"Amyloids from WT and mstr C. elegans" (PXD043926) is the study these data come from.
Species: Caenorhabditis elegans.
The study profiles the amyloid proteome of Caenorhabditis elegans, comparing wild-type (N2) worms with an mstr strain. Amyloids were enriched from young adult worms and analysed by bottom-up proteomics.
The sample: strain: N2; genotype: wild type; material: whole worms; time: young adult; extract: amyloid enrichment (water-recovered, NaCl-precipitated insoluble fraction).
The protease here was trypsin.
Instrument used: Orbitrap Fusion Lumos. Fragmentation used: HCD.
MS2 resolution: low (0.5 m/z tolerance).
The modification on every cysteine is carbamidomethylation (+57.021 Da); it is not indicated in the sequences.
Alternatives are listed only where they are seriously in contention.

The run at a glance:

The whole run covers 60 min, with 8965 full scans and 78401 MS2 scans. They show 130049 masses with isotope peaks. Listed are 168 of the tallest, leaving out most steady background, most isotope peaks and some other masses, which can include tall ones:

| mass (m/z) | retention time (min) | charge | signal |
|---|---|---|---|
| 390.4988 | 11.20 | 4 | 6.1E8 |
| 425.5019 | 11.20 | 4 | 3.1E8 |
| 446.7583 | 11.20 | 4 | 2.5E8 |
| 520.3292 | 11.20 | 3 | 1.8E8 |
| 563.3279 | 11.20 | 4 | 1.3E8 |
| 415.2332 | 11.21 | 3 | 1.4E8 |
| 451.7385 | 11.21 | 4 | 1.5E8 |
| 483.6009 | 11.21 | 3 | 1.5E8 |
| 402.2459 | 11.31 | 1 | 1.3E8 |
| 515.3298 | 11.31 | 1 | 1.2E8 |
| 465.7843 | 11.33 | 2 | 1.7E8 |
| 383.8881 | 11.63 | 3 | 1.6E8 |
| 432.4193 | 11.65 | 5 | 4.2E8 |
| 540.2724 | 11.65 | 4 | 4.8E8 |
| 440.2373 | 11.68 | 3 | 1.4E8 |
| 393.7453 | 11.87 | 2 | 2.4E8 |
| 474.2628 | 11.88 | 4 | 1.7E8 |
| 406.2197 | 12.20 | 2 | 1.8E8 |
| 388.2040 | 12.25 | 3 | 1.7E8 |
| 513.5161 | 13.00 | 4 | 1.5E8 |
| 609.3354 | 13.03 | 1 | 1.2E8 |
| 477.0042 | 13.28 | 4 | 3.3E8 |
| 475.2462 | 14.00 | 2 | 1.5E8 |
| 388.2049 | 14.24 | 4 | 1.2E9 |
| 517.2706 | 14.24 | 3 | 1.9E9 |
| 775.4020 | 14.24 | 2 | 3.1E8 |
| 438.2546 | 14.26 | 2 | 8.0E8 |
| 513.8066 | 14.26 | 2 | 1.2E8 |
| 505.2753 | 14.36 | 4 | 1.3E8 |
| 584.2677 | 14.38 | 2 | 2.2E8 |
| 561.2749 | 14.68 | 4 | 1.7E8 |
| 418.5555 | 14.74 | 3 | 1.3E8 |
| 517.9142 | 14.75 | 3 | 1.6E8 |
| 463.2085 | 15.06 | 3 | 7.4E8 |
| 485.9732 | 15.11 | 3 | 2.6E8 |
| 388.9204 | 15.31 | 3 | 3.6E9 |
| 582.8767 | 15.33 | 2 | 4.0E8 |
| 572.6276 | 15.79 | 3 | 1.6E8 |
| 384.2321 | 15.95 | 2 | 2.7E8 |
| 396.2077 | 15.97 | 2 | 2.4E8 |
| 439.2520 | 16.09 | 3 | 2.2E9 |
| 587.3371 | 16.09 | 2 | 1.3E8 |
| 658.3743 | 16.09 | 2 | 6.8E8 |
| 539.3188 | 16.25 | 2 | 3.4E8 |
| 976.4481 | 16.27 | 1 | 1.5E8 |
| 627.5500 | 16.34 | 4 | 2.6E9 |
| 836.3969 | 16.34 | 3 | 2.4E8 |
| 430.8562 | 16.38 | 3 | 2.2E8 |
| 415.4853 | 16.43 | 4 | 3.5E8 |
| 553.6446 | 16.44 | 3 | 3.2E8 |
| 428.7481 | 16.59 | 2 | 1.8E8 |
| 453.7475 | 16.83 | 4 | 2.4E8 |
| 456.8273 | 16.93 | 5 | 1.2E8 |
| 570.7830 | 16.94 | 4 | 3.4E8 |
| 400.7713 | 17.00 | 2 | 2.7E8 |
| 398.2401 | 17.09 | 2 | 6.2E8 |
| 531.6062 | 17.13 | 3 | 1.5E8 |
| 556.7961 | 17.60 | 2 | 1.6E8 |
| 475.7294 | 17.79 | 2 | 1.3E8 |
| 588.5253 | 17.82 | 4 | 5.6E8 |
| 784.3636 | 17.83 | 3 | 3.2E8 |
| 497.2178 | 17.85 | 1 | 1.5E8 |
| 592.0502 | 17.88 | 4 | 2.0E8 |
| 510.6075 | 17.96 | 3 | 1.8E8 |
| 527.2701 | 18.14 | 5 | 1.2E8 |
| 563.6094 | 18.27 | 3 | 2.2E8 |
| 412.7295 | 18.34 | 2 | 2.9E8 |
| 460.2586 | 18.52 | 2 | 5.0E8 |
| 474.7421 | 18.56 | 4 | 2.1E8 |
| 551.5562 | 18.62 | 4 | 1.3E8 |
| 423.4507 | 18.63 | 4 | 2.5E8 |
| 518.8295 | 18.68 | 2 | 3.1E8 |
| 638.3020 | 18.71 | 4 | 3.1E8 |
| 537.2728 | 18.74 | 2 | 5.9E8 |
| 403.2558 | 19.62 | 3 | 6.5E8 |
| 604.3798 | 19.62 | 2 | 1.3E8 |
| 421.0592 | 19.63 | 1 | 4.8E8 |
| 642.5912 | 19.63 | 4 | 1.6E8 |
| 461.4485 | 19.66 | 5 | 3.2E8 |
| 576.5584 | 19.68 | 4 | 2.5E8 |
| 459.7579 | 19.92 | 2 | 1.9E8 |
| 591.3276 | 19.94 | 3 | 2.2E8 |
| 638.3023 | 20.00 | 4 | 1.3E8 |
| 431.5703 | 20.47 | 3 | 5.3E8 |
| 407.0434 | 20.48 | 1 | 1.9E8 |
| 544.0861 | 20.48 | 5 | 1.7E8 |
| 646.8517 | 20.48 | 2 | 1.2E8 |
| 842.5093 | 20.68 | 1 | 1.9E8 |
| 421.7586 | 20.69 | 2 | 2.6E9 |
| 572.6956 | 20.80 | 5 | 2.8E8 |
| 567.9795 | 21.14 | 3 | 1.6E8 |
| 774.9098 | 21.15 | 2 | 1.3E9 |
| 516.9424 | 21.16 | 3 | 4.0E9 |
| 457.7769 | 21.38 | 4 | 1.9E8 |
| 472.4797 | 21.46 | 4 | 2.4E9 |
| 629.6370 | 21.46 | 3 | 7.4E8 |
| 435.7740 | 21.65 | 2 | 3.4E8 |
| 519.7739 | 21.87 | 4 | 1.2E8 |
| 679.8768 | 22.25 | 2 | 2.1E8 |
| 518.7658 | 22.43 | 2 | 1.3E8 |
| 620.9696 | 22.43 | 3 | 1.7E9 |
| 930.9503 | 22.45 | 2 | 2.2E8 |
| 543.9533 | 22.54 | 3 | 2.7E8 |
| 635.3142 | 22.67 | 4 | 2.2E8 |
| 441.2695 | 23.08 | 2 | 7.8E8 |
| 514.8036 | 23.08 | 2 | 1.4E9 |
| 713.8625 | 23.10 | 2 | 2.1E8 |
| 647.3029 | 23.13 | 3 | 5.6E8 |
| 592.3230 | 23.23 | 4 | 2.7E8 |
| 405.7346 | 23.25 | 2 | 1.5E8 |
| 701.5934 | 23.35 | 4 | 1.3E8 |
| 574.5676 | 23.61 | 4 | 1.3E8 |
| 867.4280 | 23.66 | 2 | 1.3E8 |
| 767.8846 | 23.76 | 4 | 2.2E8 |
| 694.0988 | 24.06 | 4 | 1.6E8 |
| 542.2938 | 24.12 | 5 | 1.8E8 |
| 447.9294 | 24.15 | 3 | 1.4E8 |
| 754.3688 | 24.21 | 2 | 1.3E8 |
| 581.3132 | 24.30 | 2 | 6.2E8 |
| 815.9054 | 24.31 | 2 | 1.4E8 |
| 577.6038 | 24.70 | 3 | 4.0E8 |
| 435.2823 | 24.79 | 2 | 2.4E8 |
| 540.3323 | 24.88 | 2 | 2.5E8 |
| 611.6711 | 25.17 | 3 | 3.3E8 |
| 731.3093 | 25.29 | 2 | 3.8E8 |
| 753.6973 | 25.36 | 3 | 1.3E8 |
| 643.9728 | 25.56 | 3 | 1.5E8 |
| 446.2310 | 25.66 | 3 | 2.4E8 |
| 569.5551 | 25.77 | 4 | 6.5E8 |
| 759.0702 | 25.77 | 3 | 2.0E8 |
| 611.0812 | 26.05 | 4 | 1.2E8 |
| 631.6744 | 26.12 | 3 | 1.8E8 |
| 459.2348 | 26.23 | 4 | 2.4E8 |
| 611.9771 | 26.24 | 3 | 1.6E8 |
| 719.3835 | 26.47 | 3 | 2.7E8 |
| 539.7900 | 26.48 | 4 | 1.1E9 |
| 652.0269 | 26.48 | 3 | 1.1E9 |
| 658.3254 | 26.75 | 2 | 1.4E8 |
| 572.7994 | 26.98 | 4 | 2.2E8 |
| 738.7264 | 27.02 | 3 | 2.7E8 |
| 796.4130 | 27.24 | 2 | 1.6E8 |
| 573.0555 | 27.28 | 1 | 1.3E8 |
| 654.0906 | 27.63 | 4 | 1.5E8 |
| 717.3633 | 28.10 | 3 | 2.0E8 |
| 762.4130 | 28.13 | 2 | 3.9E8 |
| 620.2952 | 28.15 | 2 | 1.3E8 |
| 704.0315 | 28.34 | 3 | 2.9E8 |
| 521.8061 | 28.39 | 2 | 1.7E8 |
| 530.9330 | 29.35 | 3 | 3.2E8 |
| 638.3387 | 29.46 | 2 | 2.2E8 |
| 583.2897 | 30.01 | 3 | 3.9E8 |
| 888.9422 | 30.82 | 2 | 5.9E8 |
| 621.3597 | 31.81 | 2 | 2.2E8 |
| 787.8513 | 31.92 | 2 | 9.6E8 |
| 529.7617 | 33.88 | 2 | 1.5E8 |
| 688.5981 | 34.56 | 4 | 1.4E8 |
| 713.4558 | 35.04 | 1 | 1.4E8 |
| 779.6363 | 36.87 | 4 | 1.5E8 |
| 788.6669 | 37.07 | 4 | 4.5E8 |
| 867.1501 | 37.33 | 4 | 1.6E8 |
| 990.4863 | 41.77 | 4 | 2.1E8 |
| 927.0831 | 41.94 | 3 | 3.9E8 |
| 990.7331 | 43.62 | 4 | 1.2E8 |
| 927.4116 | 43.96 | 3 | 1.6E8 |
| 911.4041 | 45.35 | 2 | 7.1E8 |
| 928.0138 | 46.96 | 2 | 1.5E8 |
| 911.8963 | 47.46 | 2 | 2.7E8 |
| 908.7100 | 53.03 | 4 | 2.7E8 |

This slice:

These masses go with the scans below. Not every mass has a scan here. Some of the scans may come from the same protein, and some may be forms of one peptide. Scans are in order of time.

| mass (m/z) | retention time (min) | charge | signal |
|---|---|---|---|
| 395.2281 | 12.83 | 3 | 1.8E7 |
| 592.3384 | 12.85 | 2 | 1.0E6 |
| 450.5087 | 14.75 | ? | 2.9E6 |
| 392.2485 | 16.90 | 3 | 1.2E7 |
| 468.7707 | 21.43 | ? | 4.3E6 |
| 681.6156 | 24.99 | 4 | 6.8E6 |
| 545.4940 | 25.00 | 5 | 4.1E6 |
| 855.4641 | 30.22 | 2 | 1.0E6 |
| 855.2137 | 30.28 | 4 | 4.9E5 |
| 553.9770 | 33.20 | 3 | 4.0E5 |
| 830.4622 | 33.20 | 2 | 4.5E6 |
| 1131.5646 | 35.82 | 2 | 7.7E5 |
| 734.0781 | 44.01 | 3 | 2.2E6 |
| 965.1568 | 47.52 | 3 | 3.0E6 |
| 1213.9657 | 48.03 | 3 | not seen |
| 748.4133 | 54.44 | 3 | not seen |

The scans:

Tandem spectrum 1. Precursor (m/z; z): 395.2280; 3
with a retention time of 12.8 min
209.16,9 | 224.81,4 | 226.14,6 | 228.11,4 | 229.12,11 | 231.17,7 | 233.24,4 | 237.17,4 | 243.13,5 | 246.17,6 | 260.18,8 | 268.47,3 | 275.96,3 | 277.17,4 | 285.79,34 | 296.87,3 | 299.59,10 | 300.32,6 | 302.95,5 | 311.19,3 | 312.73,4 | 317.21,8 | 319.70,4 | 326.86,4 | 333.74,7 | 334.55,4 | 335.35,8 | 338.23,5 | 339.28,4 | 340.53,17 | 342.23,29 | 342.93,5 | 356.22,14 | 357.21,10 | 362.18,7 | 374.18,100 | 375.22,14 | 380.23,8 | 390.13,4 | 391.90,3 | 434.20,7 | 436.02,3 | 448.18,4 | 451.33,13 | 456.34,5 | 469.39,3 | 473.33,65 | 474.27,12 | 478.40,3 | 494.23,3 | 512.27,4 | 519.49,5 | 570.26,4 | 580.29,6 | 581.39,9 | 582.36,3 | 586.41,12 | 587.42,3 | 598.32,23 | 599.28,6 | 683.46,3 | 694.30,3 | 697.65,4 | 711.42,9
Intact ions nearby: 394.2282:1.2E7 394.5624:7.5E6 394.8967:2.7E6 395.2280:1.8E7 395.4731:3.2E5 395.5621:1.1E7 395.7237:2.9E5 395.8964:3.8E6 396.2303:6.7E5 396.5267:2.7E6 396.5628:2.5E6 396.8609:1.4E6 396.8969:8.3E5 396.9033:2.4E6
Explained peaks: y2 = 246.17, y3 = 317.21, y4 = 374.18, y5 = 473.33, y6 = 586.41, b2 = 243.13, b3 = 380.23, b4 = 451.33, b5 = 598.32, b5++ = 299.59, b6 = 711.42, y2-NH3 = 229.12, b3-H2O = 362.18, b6++ or y4-H2O = 356.22, y4 M+1 = 375.22, y5 M+1 = 474.27, y6 M+1 = 587.42, b5 M+1 = 599.28
Rank 1: NKHAFIVGAAR
Certainty: 0.99

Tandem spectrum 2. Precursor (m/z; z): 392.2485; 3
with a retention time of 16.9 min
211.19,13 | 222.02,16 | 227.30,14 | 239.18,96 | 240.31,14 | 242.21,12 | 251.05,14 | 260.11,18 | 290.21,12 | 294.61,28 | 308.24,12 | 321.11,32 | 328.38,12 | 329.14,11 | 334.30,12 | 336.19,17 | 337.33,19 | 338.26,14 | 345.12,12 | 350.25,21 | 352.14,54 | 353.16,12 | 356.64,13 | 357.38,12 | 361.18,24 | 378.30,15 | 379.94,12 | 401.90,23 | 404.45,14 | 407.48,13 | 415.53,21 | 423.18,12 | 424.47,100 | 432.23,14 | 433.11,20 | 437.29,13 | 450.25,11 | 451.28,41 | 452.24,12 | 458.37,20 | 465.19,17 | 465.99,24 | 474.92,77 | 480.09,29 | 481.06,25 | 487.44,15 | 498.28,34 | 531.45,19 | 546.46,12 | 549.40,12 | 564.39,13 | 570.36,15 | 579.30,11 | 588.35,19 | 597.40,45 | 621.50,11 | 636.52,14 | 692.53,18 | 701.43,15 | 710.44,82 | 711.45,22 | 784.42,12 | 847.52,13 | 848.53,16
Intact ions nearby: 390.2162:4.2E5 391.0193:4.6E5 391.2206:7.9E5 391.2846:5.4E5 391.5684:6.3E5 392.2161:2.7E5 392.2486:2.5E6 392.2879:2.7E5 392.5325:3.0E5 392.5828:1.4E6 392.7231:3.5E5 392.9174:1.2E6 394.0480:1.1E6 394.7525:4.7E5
Explained peaks: y2 = 260.11, y3 = 361.18, y4 = 498.28, y5 = 597.40, y6 = 710.44, y7 = 847.52, y7++ = 424.47, y8++ = 474.92, y9++ = 531.45, b4 = 465.19, b8++ = 458.37, y2-H2O = 242.21, a4 = 437.29, y6 M+1 = 711.45
Rank 1: LITHLVHTLK
Certainty: 0.99

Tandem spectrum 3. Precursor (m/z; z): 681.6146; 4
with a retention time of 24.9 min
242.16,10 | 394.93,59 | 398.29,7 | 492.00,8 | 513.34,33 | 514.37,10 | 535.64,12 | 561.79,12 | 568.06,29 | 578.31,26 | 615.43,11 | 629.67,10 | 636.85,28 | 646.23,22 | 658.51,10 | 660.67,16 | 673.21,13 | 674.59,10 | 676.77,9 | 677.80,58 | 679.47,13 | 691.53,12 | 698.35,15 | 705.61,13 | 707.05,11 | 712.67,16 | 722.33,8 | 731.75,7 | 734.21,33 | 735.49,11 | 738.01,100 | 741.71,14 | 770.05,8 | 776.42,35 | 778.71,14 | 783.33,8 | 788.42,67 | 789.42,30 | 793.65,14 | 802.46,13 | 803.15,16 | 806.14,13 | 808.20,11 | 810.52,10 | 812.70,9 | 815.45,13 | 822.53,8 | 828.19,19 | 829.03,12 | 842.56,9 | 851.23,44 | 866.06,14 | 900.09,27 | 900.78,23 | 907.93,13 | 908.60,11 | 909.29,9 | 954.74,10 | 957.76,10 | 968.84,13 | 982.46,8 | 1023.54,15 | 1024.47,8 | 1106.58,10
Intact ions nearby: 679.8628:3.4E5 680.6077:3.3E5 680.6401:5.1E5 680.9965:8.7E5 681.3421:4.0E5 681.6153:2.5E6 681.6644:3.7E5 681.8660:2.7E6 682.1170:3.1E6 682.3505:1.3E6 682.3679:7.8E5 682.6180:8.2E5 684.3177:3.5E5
Explained peaks: y6 = 578.31, y7 = 691.53, y8 = 788.42, y8++ = 394.93, y10 = 982.46, y10++ = 492.00, y16++ = 734.21, y17++ = 802.46, y17+++ = 535.64, y18++ = 851.23, y19++ = 907.93, y20++ = 957.76, y23+++ = 738.01, y24+++ = 776.42, y27+++ = 866.06, b2 = 242.16, b4 = 398.29, b5 = 513.34, b8 = 810.52, b10 = 1023.54, b12++ = 629.67, b15++ = 722.33, b19++ = 900.09, b20++ = 968.84, b7-H2O = 679.47, b17-H2O++ = 806.14, y14++ or y21+++ = 676.77, y15++ or y22+++ = 705.61, b5 M+1 = 514.37, y8 M+1 = 789.42, b10 M+1 = 1024.47
Rank 1: KLGVDPSLVNPHGGAVSIGHPIGMSGAR
Certainty: 0.99

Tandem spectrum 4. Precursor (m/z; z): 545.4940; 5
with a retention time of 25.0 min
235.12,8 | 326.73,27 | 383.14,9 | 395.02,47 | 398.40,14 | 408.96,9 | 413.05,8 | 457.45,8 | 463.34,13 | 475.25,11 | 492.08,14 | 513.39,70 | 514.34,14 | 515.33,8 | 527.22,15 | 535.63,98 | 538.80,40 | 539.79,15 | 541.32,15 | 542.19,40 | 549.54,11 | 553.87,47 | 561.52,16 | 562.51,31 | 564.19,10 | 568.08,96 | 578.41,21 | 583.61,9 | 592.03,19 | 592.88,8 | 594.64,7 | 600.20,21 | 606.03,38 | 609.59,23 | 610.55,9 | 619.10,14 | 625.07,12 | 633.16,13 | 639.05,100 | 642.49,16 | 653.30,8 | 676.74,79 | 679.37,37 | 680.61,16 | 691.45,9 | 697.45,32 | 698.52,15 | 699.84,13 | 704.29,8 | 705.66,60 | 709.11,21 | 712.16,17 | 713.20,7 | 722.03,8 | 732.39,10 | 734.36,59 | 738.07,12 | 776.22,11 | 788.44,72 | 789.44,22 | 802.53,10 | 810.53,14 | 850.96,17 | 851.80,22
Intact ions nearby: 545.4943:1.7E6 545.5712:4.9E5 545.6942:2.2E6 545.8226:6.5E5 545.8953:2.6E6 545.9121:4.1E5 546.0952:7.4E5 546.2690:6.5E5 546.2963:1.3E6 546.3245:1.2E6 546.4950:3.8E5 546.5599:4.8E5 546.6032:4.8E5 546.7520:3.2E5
Same neutral mass as scan 3, in a different charge state and at about the same time. Shared peaks include that scan's y6, y7, y8, y8++, y16++, y17++, y17+++ and y18++.
Explained peaks: y6 = 578.41, y7 = 691.45, y8 = 788.44, y8++ = 395.02, y12++ = 592.03, y16++ = 734.36, y17++ = 802.53, y17+++ = 535.63, y18++ = 850.96, y18+++ = 568.08, y19+++ = 606.03, y20+++ = 639.05, b4 = 398.40, b5 = 513.39, b7 = 697.45, b8 = 810.53, b15++ = 722.03, y21+++ or y14++ = 676.74, y15++ or y22+++ = 705.66, parent-H2O^5 = 542.19, b5 M+1 = 514.34, b7 M+1 = 698.52, y8 M+1 = 789.44
Rank 1: KLGVDPSLVNPHGGAVSIGHPIGMSGAR
Certainty: 0.99

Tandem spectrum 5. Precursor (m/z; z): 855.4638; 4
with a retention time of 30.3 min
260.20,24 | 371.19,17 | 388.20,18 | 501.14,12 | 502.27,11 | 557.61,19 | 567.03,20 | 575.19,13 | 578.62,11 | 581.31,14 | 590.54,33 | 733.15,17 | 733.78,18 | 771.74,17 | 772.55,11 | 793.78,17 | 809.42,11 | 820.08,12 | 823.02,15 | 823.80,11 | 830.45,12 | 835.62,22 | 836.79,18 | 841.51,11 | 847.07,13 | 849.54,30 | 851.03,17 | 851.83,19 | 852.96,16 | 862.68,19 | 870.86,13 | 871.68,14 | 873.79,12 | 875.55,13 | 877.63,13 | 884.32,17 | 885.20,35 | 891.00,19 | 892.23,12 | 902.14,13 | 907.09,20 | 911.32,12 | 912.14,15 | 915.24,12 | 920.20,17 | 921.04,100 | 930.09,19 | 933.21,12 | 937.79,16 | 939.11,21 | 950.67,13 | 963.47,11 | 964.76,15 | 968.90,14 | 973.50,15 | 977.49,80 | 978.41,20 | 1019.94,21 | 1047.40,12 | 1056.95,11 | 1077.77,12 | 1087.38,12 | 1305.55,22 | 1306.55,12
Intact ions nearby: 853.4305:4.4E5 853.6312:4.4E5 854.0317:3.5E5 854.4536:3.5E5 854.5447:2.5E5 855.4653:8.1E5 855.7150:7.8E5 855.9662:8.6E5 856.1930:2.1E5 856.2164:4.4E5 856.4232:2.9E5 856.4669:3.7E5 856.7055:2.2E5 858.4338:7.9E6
Explained peaks: y2 = 260.20, y3 = 388.20, y4 = 501.14, y8 = 875.55, y14 = 1305.55, y20++ = 939.11, b14++ = 771.74, b16++ = 849.54, b17++ = 885.20, b17+++ = 590.54, b18++ = 921.04, b19++ = 977.49, b20++ = 1056.95, y3-NH3 = 371.19, parent-H2O++++ = 851.03, y14 M+1 = 1306.55
Rank 1: LITHLVHTLKSGQIGVAAICN(deam)GGGGSSGMVIQKL isolated at M+1
Certainty: 0.75
Other contenders: LITHLVHTLKSGQIGVAAICNGGGGSSGMVIQ(deam)KL isolated at M+1 [0.10]

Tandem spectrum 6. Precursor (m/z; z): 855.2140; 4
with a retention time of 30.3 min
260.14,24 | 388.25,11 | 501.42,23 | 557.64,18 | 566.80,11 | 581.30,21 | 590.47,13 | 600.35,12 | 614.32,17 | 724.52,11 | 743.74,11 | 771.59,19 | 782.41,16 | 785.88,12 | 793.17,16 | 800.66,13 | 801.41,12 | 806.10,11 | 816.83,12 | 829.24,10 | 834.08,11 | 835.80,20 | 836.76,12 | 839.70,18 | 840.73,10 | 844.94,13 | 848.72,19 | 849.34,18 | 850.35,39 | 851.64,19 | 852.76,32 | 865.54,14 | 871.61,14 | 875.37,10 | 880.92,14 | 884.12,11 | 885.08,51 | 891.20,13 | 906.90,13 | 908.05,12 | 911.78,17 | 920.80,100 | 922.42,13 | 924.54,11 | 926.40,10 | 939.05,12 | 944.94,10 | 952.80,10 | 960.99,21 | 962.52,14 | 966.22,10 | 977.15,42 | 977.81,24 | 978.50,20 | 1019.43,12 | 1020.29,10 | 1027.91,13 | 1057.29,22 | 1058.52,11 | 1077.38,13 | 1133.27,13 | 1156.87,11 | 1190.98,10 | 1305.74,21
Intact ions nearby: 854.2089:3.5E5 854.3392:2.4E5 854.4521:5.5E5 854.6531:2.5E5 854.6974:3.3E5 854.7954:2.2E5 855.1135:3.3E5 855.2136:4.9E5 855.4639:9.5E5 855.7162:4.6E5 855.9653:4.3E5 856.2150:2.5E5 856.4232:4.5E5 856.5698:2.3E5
Explained peaks: y2 = 260.14, y3 = 388.25, y4 = 501.42, y5 = 600.35, y9 = 962.52, y10 = 1019.43, y14 = 1305.74, y20++ = 939.05, b10 = 1156.87, b17++ = 885.08, b18++ = 920.80, b19++ = 977.15, b20++ = 1057.29, b21+++ = 743.74, b26+++ = 848.72, b18-H2O++ = 911.78, b14++ or y7-NH3 = 771.59, y10 M+1 = 1020.29
Rank 1: LITHLVHTLKSGQIGVAAICN(deam)GGGGSSGMVIQKL
Certainty: 0.80

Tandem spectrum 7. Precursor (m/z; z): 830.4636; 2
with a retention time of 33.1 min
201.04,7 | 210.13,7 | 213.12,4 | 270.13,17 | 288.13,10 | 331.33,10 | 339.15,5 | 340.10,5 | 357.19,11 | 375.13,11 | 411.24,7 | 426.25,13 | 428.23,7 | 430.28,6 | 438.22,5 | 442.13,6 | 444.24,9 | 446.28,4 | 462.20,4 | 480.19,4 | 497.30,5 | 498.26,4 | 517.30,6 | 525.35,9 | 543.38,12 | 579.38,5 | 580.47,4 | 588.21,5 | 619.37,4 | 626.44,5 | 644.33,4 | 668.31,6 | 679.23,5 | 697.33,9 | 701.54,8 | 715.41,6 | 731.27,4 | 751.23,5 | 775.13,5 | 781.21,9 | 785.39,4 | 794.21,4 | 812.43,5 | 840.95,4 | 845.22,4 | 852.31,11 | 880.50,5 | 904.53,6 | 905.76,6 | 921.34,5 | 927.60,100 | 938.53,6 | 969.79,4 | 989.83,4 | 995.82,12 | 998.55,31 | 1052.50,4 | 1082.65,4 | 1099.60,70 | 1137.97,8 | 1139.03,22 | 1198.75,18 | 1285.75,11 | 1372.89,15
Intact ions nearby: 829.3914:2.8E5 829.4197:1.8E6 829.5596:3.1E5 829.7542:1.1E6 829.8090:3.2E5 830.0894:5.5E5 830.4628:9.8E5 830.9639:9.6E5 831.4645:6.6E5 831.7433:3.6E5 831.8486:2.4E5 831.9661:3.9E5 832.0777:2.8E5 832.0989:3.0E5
Explained peaks: y3 = 331.33, y4 = 430.28, y5 = 517.30, y6 = 588.21, y7 = 701.54, y9 = 927.60, y10 = 998.55, y11 = 1099.60, y12 = 1198.75, y13 = 1285.75, y14 = 1372.89, b3 = 288.13, b4 = 375.13, b5 = 462.20, y11-NH3 = 1082.65, b3-H2O = 270.13, b4-H2O = 357.19, b5-H2O = 444.24, b6-H2O = 543.38, b7-H2O = 644.33, b8-H2O = 715.41
Rank 1: SSLSSVTAPELASVAIK
Certainty: 0.99

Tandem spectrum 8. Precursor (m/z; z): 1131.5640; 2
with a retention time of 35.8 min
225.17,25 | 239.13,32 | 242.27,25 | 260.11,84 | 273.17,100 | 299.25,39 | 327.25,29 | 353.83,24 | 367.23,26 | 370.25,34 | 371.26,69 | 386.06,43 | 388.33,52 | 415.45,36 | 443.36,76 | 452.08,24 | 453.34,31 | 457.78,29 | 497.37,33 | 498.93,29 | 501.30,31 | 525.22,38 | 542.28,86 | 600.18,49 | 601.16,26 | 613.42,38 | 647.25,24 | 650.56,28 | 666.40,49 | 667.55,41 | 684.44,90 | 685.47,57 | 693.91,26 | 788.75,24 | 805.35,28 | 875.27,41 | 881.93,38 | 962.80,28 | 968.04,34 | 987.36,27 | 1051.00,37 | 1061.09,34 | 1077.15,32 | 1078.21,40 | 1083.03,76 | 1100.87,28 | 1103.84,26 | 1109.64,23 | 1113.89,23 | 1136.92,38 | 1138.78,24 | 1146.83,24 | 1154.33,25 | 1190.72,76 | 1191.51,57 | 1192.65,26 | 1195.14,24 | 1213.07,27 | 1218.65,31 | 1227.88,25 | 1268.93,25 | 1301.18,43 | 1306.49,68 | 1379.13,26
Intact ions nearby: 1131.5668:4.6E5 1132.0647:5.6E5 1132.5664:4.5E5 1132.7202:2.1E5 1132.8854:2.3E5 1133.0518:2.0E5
Explained peaks: y2 = 260.11, y3 = 388.33, y4 = 501.30, y7 = 788.75, y9 = 962.80, y13 = 1190.72, b3 = 273.17, b4 = 386.06, b5 = 443.36, b6 = 542.28, b7 = 613.42, b8 = 684.44, y2-H2O = 242.27, y3-H2O = 370.25, b6-NH3 = 525.22, b8-H2O = 666.40
Rank 1: SGQIGVAAICN(deam)GGGGSSGMVIQKL
Certainty: 0.90

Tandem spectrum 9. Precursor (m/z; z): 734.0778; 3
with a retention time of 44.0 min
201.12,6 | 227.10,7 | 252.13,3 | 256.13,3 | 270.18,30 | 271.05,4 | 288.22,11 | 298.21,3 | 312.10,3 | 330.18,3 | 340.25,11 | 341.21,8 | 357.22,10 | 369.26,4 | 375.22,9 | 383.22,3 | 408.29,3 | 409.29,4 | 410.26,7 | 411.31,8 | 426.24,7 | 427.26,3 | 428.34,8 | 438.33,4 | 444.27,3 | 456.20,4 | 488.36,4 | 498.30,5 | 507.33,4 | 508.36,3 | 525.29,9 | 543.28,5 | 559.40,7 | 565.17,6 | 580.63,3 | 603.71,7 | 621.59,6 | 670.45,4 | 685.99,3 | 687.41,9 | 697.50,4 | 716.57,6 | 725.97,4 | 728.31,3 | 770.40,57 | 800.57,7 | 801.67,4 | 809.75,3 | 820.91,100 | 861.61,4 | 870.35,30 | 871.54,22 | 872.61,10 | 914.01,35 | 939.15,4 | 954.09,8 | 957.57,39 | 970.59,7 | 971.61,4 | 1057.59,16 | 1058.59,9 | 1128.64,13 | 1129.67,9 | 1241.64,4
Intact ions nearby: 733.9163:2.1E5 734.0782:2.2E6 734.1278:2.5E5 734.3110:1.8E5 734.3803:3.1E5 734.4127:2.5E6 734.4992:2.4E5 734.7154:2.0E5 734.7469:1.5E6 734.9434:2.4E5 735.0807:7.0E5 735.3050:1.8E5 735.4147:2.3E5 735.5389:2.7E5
Relative to scan 7, the neutral mass is about 540.30 Da heavier. Recurring here: scan 7's b3 and b4. Moved by the same mass: that scan's y3 to 871.54 (y8 here), y4 to 970.59 (y9 here), y5 to 1057.59 (y10 here), y6 to 1128.64 (y11 here).
Explained peaks: y4 = 488.36, y5 = 559.40, y6 = 687.41, y7 = 800.57, y8 = 871.54, y9 = 970.59, y10 = 1057.59, y11 = 1128.64, y12++ = 621.59, y13++ = 685.99, y15++ = 770.40, y16++ = 820.91, y17++ = 870.35, y18++ = 914.01, b3 = 288.22, b4 = 375.22, b3-H2O = 270.18, b4-H2O = 357.22, b5-H2O = 444.27, b6-H2O = 543.28, y7 M+1 = 801.67, y8 M+1 = 872.61, y9 M+1 = 971.61, y10 M+1 = 1058.59, y11 M+1 = 1129.67
Rank 1: SSLSSVTAPELASVAIKAALER
Certainty: 0.99

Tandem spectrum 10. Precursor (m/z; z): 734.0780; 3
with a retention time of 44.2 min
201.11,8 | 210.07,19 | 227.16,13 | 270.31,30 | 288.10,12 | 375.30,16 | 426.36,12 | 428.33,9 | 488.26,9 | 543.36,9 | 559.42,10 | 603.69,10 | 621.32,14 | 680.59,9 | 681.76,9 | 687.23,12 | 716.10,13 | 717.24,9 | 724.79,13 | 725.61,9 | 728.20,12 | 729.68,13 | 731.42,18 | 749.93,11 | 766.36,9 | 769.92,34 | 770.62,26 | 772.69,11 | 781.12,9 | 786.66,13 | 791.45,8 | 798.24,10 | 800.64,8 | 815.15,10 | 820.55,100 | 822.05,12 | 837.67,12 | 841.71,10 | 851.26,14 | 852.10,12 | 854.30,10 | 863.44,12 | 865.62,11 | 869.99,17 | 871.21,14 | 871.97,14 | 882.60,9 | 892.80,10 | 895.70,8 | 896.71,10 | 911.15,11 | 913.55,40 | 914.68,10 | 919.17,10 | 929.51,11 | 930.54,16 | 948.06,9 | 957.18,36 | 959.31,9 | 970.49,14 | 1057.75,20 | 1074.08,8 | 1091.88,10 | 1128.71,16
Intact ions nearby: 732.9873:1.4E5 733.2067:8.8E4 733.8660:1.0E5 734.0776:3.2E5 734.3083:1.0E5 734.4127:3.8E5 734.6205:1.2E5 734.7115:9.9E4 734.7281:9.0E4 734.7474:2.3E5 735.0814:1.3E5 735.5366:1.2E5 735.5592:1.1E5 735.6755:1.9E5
Same precursor as scan 9 and at about the same time. Recurring here: that scan's y9, y10, y11, y12++, y15++, y16++, y17++ and y18++.
Explained peaks: y4 = 488.26, y5 = 559.42, y7 = 800.64, y9 = 970.49, y10 = 1057.75, y11 = 1128.71, y12++ = 621.32, y15++ = 769.92, y16++ = 820.55, y17++ = 869.99, y18++ = 913.55, y19++ = 957.18, b3 = 288.10, b4 = 375.30, b19++ = 892.80, b6-H2O = 543.36, parent-H2O+++ = 728.20
Rank 1: SSLSSVTAPELASVAIKAALER
Certainty: 0.99

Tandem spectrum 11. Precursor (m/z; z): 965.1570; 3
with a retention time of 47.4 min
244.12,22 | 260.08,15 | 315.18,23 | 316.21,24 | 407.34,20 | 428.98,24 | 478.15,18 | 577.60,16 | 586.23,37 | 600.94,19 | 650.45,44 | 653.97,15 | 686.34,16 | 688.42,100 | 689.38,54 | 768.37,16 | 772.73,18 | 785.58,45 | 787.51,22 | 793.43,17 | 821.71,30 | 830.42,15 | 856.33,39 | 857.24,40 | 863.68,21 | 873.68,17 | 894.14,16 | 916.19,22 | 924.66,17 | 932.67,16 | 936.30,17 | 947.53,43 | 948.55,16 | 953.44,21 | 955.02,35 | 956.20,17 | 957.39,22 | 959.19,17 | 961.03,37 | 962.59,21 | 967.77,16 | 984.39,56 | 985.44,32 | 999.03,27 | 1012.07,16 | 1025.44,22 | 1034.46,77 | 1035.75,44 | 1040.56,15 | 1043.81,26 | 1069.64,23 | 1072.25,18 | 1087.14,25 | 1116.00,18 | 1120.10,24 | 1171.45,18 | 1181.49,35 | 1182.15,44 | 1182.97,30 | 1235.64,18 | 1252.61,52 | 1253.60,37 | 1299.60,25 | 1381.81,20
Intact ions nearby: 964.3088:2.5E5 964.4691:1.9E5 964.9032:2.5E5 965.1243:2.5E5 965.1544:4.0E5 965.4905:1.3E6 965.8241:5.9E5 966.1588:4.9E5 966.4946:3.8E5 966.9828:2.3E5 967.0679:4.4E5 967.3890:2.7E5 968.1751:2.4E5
Explained peaks: y2 = 260.08, y3 = 407.34, y4 = 478.15, y6 = 688.42, y7 = 787.51, y8 = 947.53, y9 = 1034.46, y10 = 1181.49, y11 = 1252.61, y12 = 1381.81, b7 = 686.34, b8 = 785.58, b9 = 856.33, b9++ = 428.98, b10 = 984.39, b11++ = 586.23, b12 = 1299.60, b12++ = 650.45, b15++ = 821.71, b16++ = 857.24, b8-NH3 = 768.37, parent-H2O+++ = 959.19, y6 M+1 = 689.38, y8 M+1 = 948.55, b10 M+1 = 985.44, y11 M+1 = 1253.60
Rank 1: AGVKQSDVAQWEVNEAFSCVPLAFIK
Certainty: 0.99

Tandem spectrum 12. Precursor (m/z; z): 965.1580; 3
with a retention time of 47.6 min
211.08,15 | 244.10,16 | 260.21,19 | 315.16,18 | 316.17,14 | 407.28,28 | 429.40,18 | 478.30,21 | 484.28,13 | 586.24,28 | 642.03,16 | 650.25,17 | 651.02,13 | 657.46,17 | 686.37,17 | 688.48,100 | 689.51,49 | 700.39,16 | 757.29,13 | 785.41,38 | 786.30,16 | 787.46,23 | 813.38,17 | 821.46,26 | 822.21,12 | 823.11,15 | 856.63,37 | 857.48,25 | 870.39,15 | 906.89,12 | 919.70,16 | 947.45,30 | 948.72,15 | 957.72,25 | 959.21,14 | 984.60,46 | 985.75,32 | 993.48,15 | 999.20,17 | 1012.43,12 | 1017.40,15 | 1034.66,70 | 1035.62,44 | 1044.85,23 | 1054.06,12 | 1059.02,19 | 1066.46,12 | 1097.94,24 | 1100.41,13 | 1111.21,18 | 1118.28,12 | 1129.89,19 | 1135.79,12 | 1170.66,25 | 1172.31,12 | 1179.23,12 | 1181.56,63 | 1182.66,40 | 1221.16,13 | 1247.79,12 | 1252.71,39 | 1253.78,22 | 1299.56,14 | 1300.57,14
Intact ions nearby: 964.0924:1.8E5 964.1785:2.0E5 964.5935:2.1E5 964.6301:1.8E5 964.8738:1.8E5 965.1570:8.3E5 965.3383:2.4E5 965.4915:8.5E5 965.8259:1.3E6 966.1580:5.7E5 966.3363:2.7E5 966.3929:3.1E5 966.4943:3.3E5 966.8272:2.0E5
Same precursor as scan 11 and at about the same time. The peaks in common include that scan's y2, y3, y4, y6, y7, y9, y10 and y11.
Explained peaks: y2 = 260.21, y3 = 407.28, y4 = 478.30, y6 = 688.48, y7 = 787.46, y9 = 1034.66, y10 = 1181.56, y11 = 1252.71, b5 = 484.28, b7 = 686.37, b8 = 785.41, b10 = 984.60, b11 = 1170.66, b12 = 1299.56, b12++ = 650.25, b15++ = 821.46, b19++ = 1054.06, b9 or b16++ = 856.63, parent-H2O+++ = 959.21, y6 M+1 = 689.51, b8 M+1 = 786.30, b10 M+1 = 985.75, y9 M+1 = 1035.62, y10 M+1 = 1182.66, y11 M+1 = 1253.78, b12 M+1 = 1300.57
Rank 1: AGVKQSDVAQWEVNEAFSCVPLAFIK
Certainty: 0.99

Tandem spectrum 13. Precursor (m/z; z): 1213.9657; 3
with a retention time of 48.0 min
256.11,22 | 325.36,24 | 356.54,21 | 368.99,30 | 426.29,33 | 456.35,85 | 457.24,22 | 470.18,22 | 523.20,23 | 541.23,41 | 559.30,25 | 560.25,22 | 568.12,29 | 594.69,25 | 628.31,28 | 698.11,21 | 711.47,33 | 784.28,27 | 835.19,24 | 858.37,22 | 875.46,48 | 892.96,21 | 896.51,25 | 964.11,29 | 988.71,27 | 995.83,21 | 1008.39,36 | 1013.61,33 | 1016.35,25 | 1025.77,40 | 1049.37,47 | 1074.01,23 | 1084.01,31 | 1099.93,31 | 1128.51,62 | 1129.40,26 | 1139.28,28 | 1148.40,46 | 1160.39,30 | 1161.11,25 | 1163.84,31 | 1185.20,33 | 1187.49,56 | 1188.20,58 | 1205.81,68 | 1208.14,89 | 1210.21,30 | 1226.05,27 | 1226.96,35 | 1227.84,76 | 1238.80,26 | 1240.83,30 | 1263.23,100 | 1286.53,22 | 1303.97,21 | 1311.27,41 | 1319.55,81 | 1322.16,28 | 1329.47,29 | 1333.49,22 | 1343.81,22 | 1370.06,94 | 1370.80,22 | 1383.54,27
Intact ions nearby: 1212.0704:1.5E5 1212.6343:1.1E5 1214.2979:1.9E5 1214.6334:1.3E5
Explained peaks: y4 = 456.35, y10 = 1128.51, y11 = 1227.84, y21++ = 1084.01, y23++ = 1148.40, y24++ = 1205.81, y26++ = 1319.55, y27++ = 1370.06, b6 = 559.30, b19++ = 858.37, y23-H2O++ = 1139.28, b3-H2O = 256.11, b5-H2O = 470.18, parent-H2O+++ = 1208.14, y4 M+1 = 457.24, y10 M+1 = 1129.40
Rank 1: DGTITAANASTLNDGAAAVIVASQEAVSEQSLKPLAR
Certainty: 0.90

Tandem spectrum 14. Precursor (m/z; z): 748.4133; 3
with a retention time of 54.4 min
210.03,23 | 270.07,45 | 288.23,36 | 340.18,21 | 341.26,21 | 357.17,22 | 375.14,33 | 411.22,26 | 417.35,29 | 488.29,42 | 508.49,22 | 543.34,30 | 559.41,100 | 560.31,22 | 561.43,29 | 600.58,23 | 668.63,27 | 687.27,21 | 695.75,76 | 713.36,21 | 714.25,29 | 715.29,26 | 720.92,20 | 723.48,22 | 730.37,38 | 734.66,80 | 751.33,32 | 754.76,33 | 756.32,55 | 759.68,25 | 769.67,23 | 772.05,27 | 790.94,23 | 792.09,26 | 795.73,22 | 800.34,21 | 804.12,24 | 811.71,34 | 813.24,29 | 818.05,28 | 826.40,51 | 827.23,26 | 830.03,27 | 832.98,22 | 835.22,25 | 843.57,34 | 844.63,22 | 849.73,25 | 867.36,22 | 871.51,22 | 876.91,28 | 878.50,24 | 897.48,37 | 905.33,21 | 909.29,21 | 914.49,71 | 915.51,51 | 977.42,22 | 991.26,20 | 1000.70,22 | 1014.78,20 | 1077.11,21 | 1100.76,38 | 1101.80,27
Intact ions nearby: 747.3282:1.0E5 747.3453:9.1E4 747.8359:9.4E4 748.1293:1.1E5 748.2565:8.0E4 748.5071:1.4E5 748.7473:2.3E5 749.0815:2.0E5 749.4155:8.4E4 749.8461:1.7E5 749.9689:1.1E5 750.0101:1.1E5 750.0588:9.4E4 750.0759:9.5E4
Compared with scan 10, the neutral mass is about 43.01 Da heavier. The peaks in common include scan 10's b3, b4, y4 and y5. Shifted by that mass: that scan's y7 to 843.57, y10 to 1100.76.
Explained peaks: y3 = 417.35, y4 = 488.29, y5 = 559.41, y6 = 730.37, y7 = 843.57, y8 = 914.49, y10 = 1100.76, y14++ = 756.32, b3 = 288.23, b4 = 375.14, b6 = 561.43, b18++ = 878.50, b4-H2O = 357.17, b6-H2O = 543.34, y5 M+1 = 560.31, y7 M+1 = 844.63, y8 M+1 = 915.51, y10 M+1 = 1101.80
Rank 1: SSLSSVTAPELASVAIK(carb)AALER
Certainty: 0.90

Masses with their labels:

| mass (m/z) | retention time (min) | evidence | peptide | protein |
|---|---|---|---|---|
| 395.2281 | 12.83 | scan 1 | NKHAFIVGAAR | kat-1 |
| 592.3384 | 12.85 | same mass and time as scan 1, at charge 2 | NKHAFIVGAAR | kat-1 |
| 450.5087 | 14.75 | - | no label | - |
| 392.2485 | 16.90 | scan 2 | LITHLVHTLK | kat-1 |
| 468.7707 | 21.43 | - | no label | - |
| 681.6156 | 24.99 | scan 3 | KLGVDPSLVNPHGGAVSIGHPIGMSGAR | kat-1 |
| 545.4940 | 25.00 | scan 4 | KLGVDPSLVNPHGGAVSIGHPIGMSGAR | kat-1 |
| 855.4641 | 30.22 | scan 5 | LITHLVHTLKSGQIGVAAICN(deam)GGGGSSGMVIQKL isolated at M+1 (uncertain) | kat-1 |
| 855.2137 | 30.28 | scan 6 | LITHLVHTLKSGQIGVAAICN(deam)GGGGSSGMVIQKL (uncertain) | kat-1, if the peptide is right |
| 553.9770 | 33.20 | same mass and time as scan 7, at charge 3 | SSLSSVTAPELASVAIK | kat-1 |
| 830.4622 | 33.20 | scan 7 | SSLSSVTAPELASVAIK | kat-1 |
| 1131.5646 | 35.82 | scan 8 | SGQIGVAAICN(deam)GGGGSSGMVIQKL | kat-1 |
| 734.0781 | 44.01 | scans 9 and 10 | SSLSSVTAPELASVAIKAALER | kat-1 |
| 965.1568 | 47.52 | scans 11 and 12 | AGVKQSDVAQWEVNEAFSCVPLAFIK | kat-1 |
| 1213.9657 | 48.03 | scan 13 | DGTITAANASTLNDGAAAVIVASQEAVSEQSLKPLAR | kat-1 |
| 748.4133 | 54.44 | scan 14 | SSLSSVTAPELASVAIK(carb)AALER | kat-1 |

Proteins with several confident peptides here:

- Scans 1, 2, 3, 4, 5, 7, 8, 9, 10, 11, 12, 13 and 14: 9 peptides of Acetyl-CoA acetyltransferase homolog, mitochondrial (kat-1, Q22100). These scans cover residues 21-31, 39-60, 255-291 and 320-407 of its 407 residues. Scan 6 may belong here too.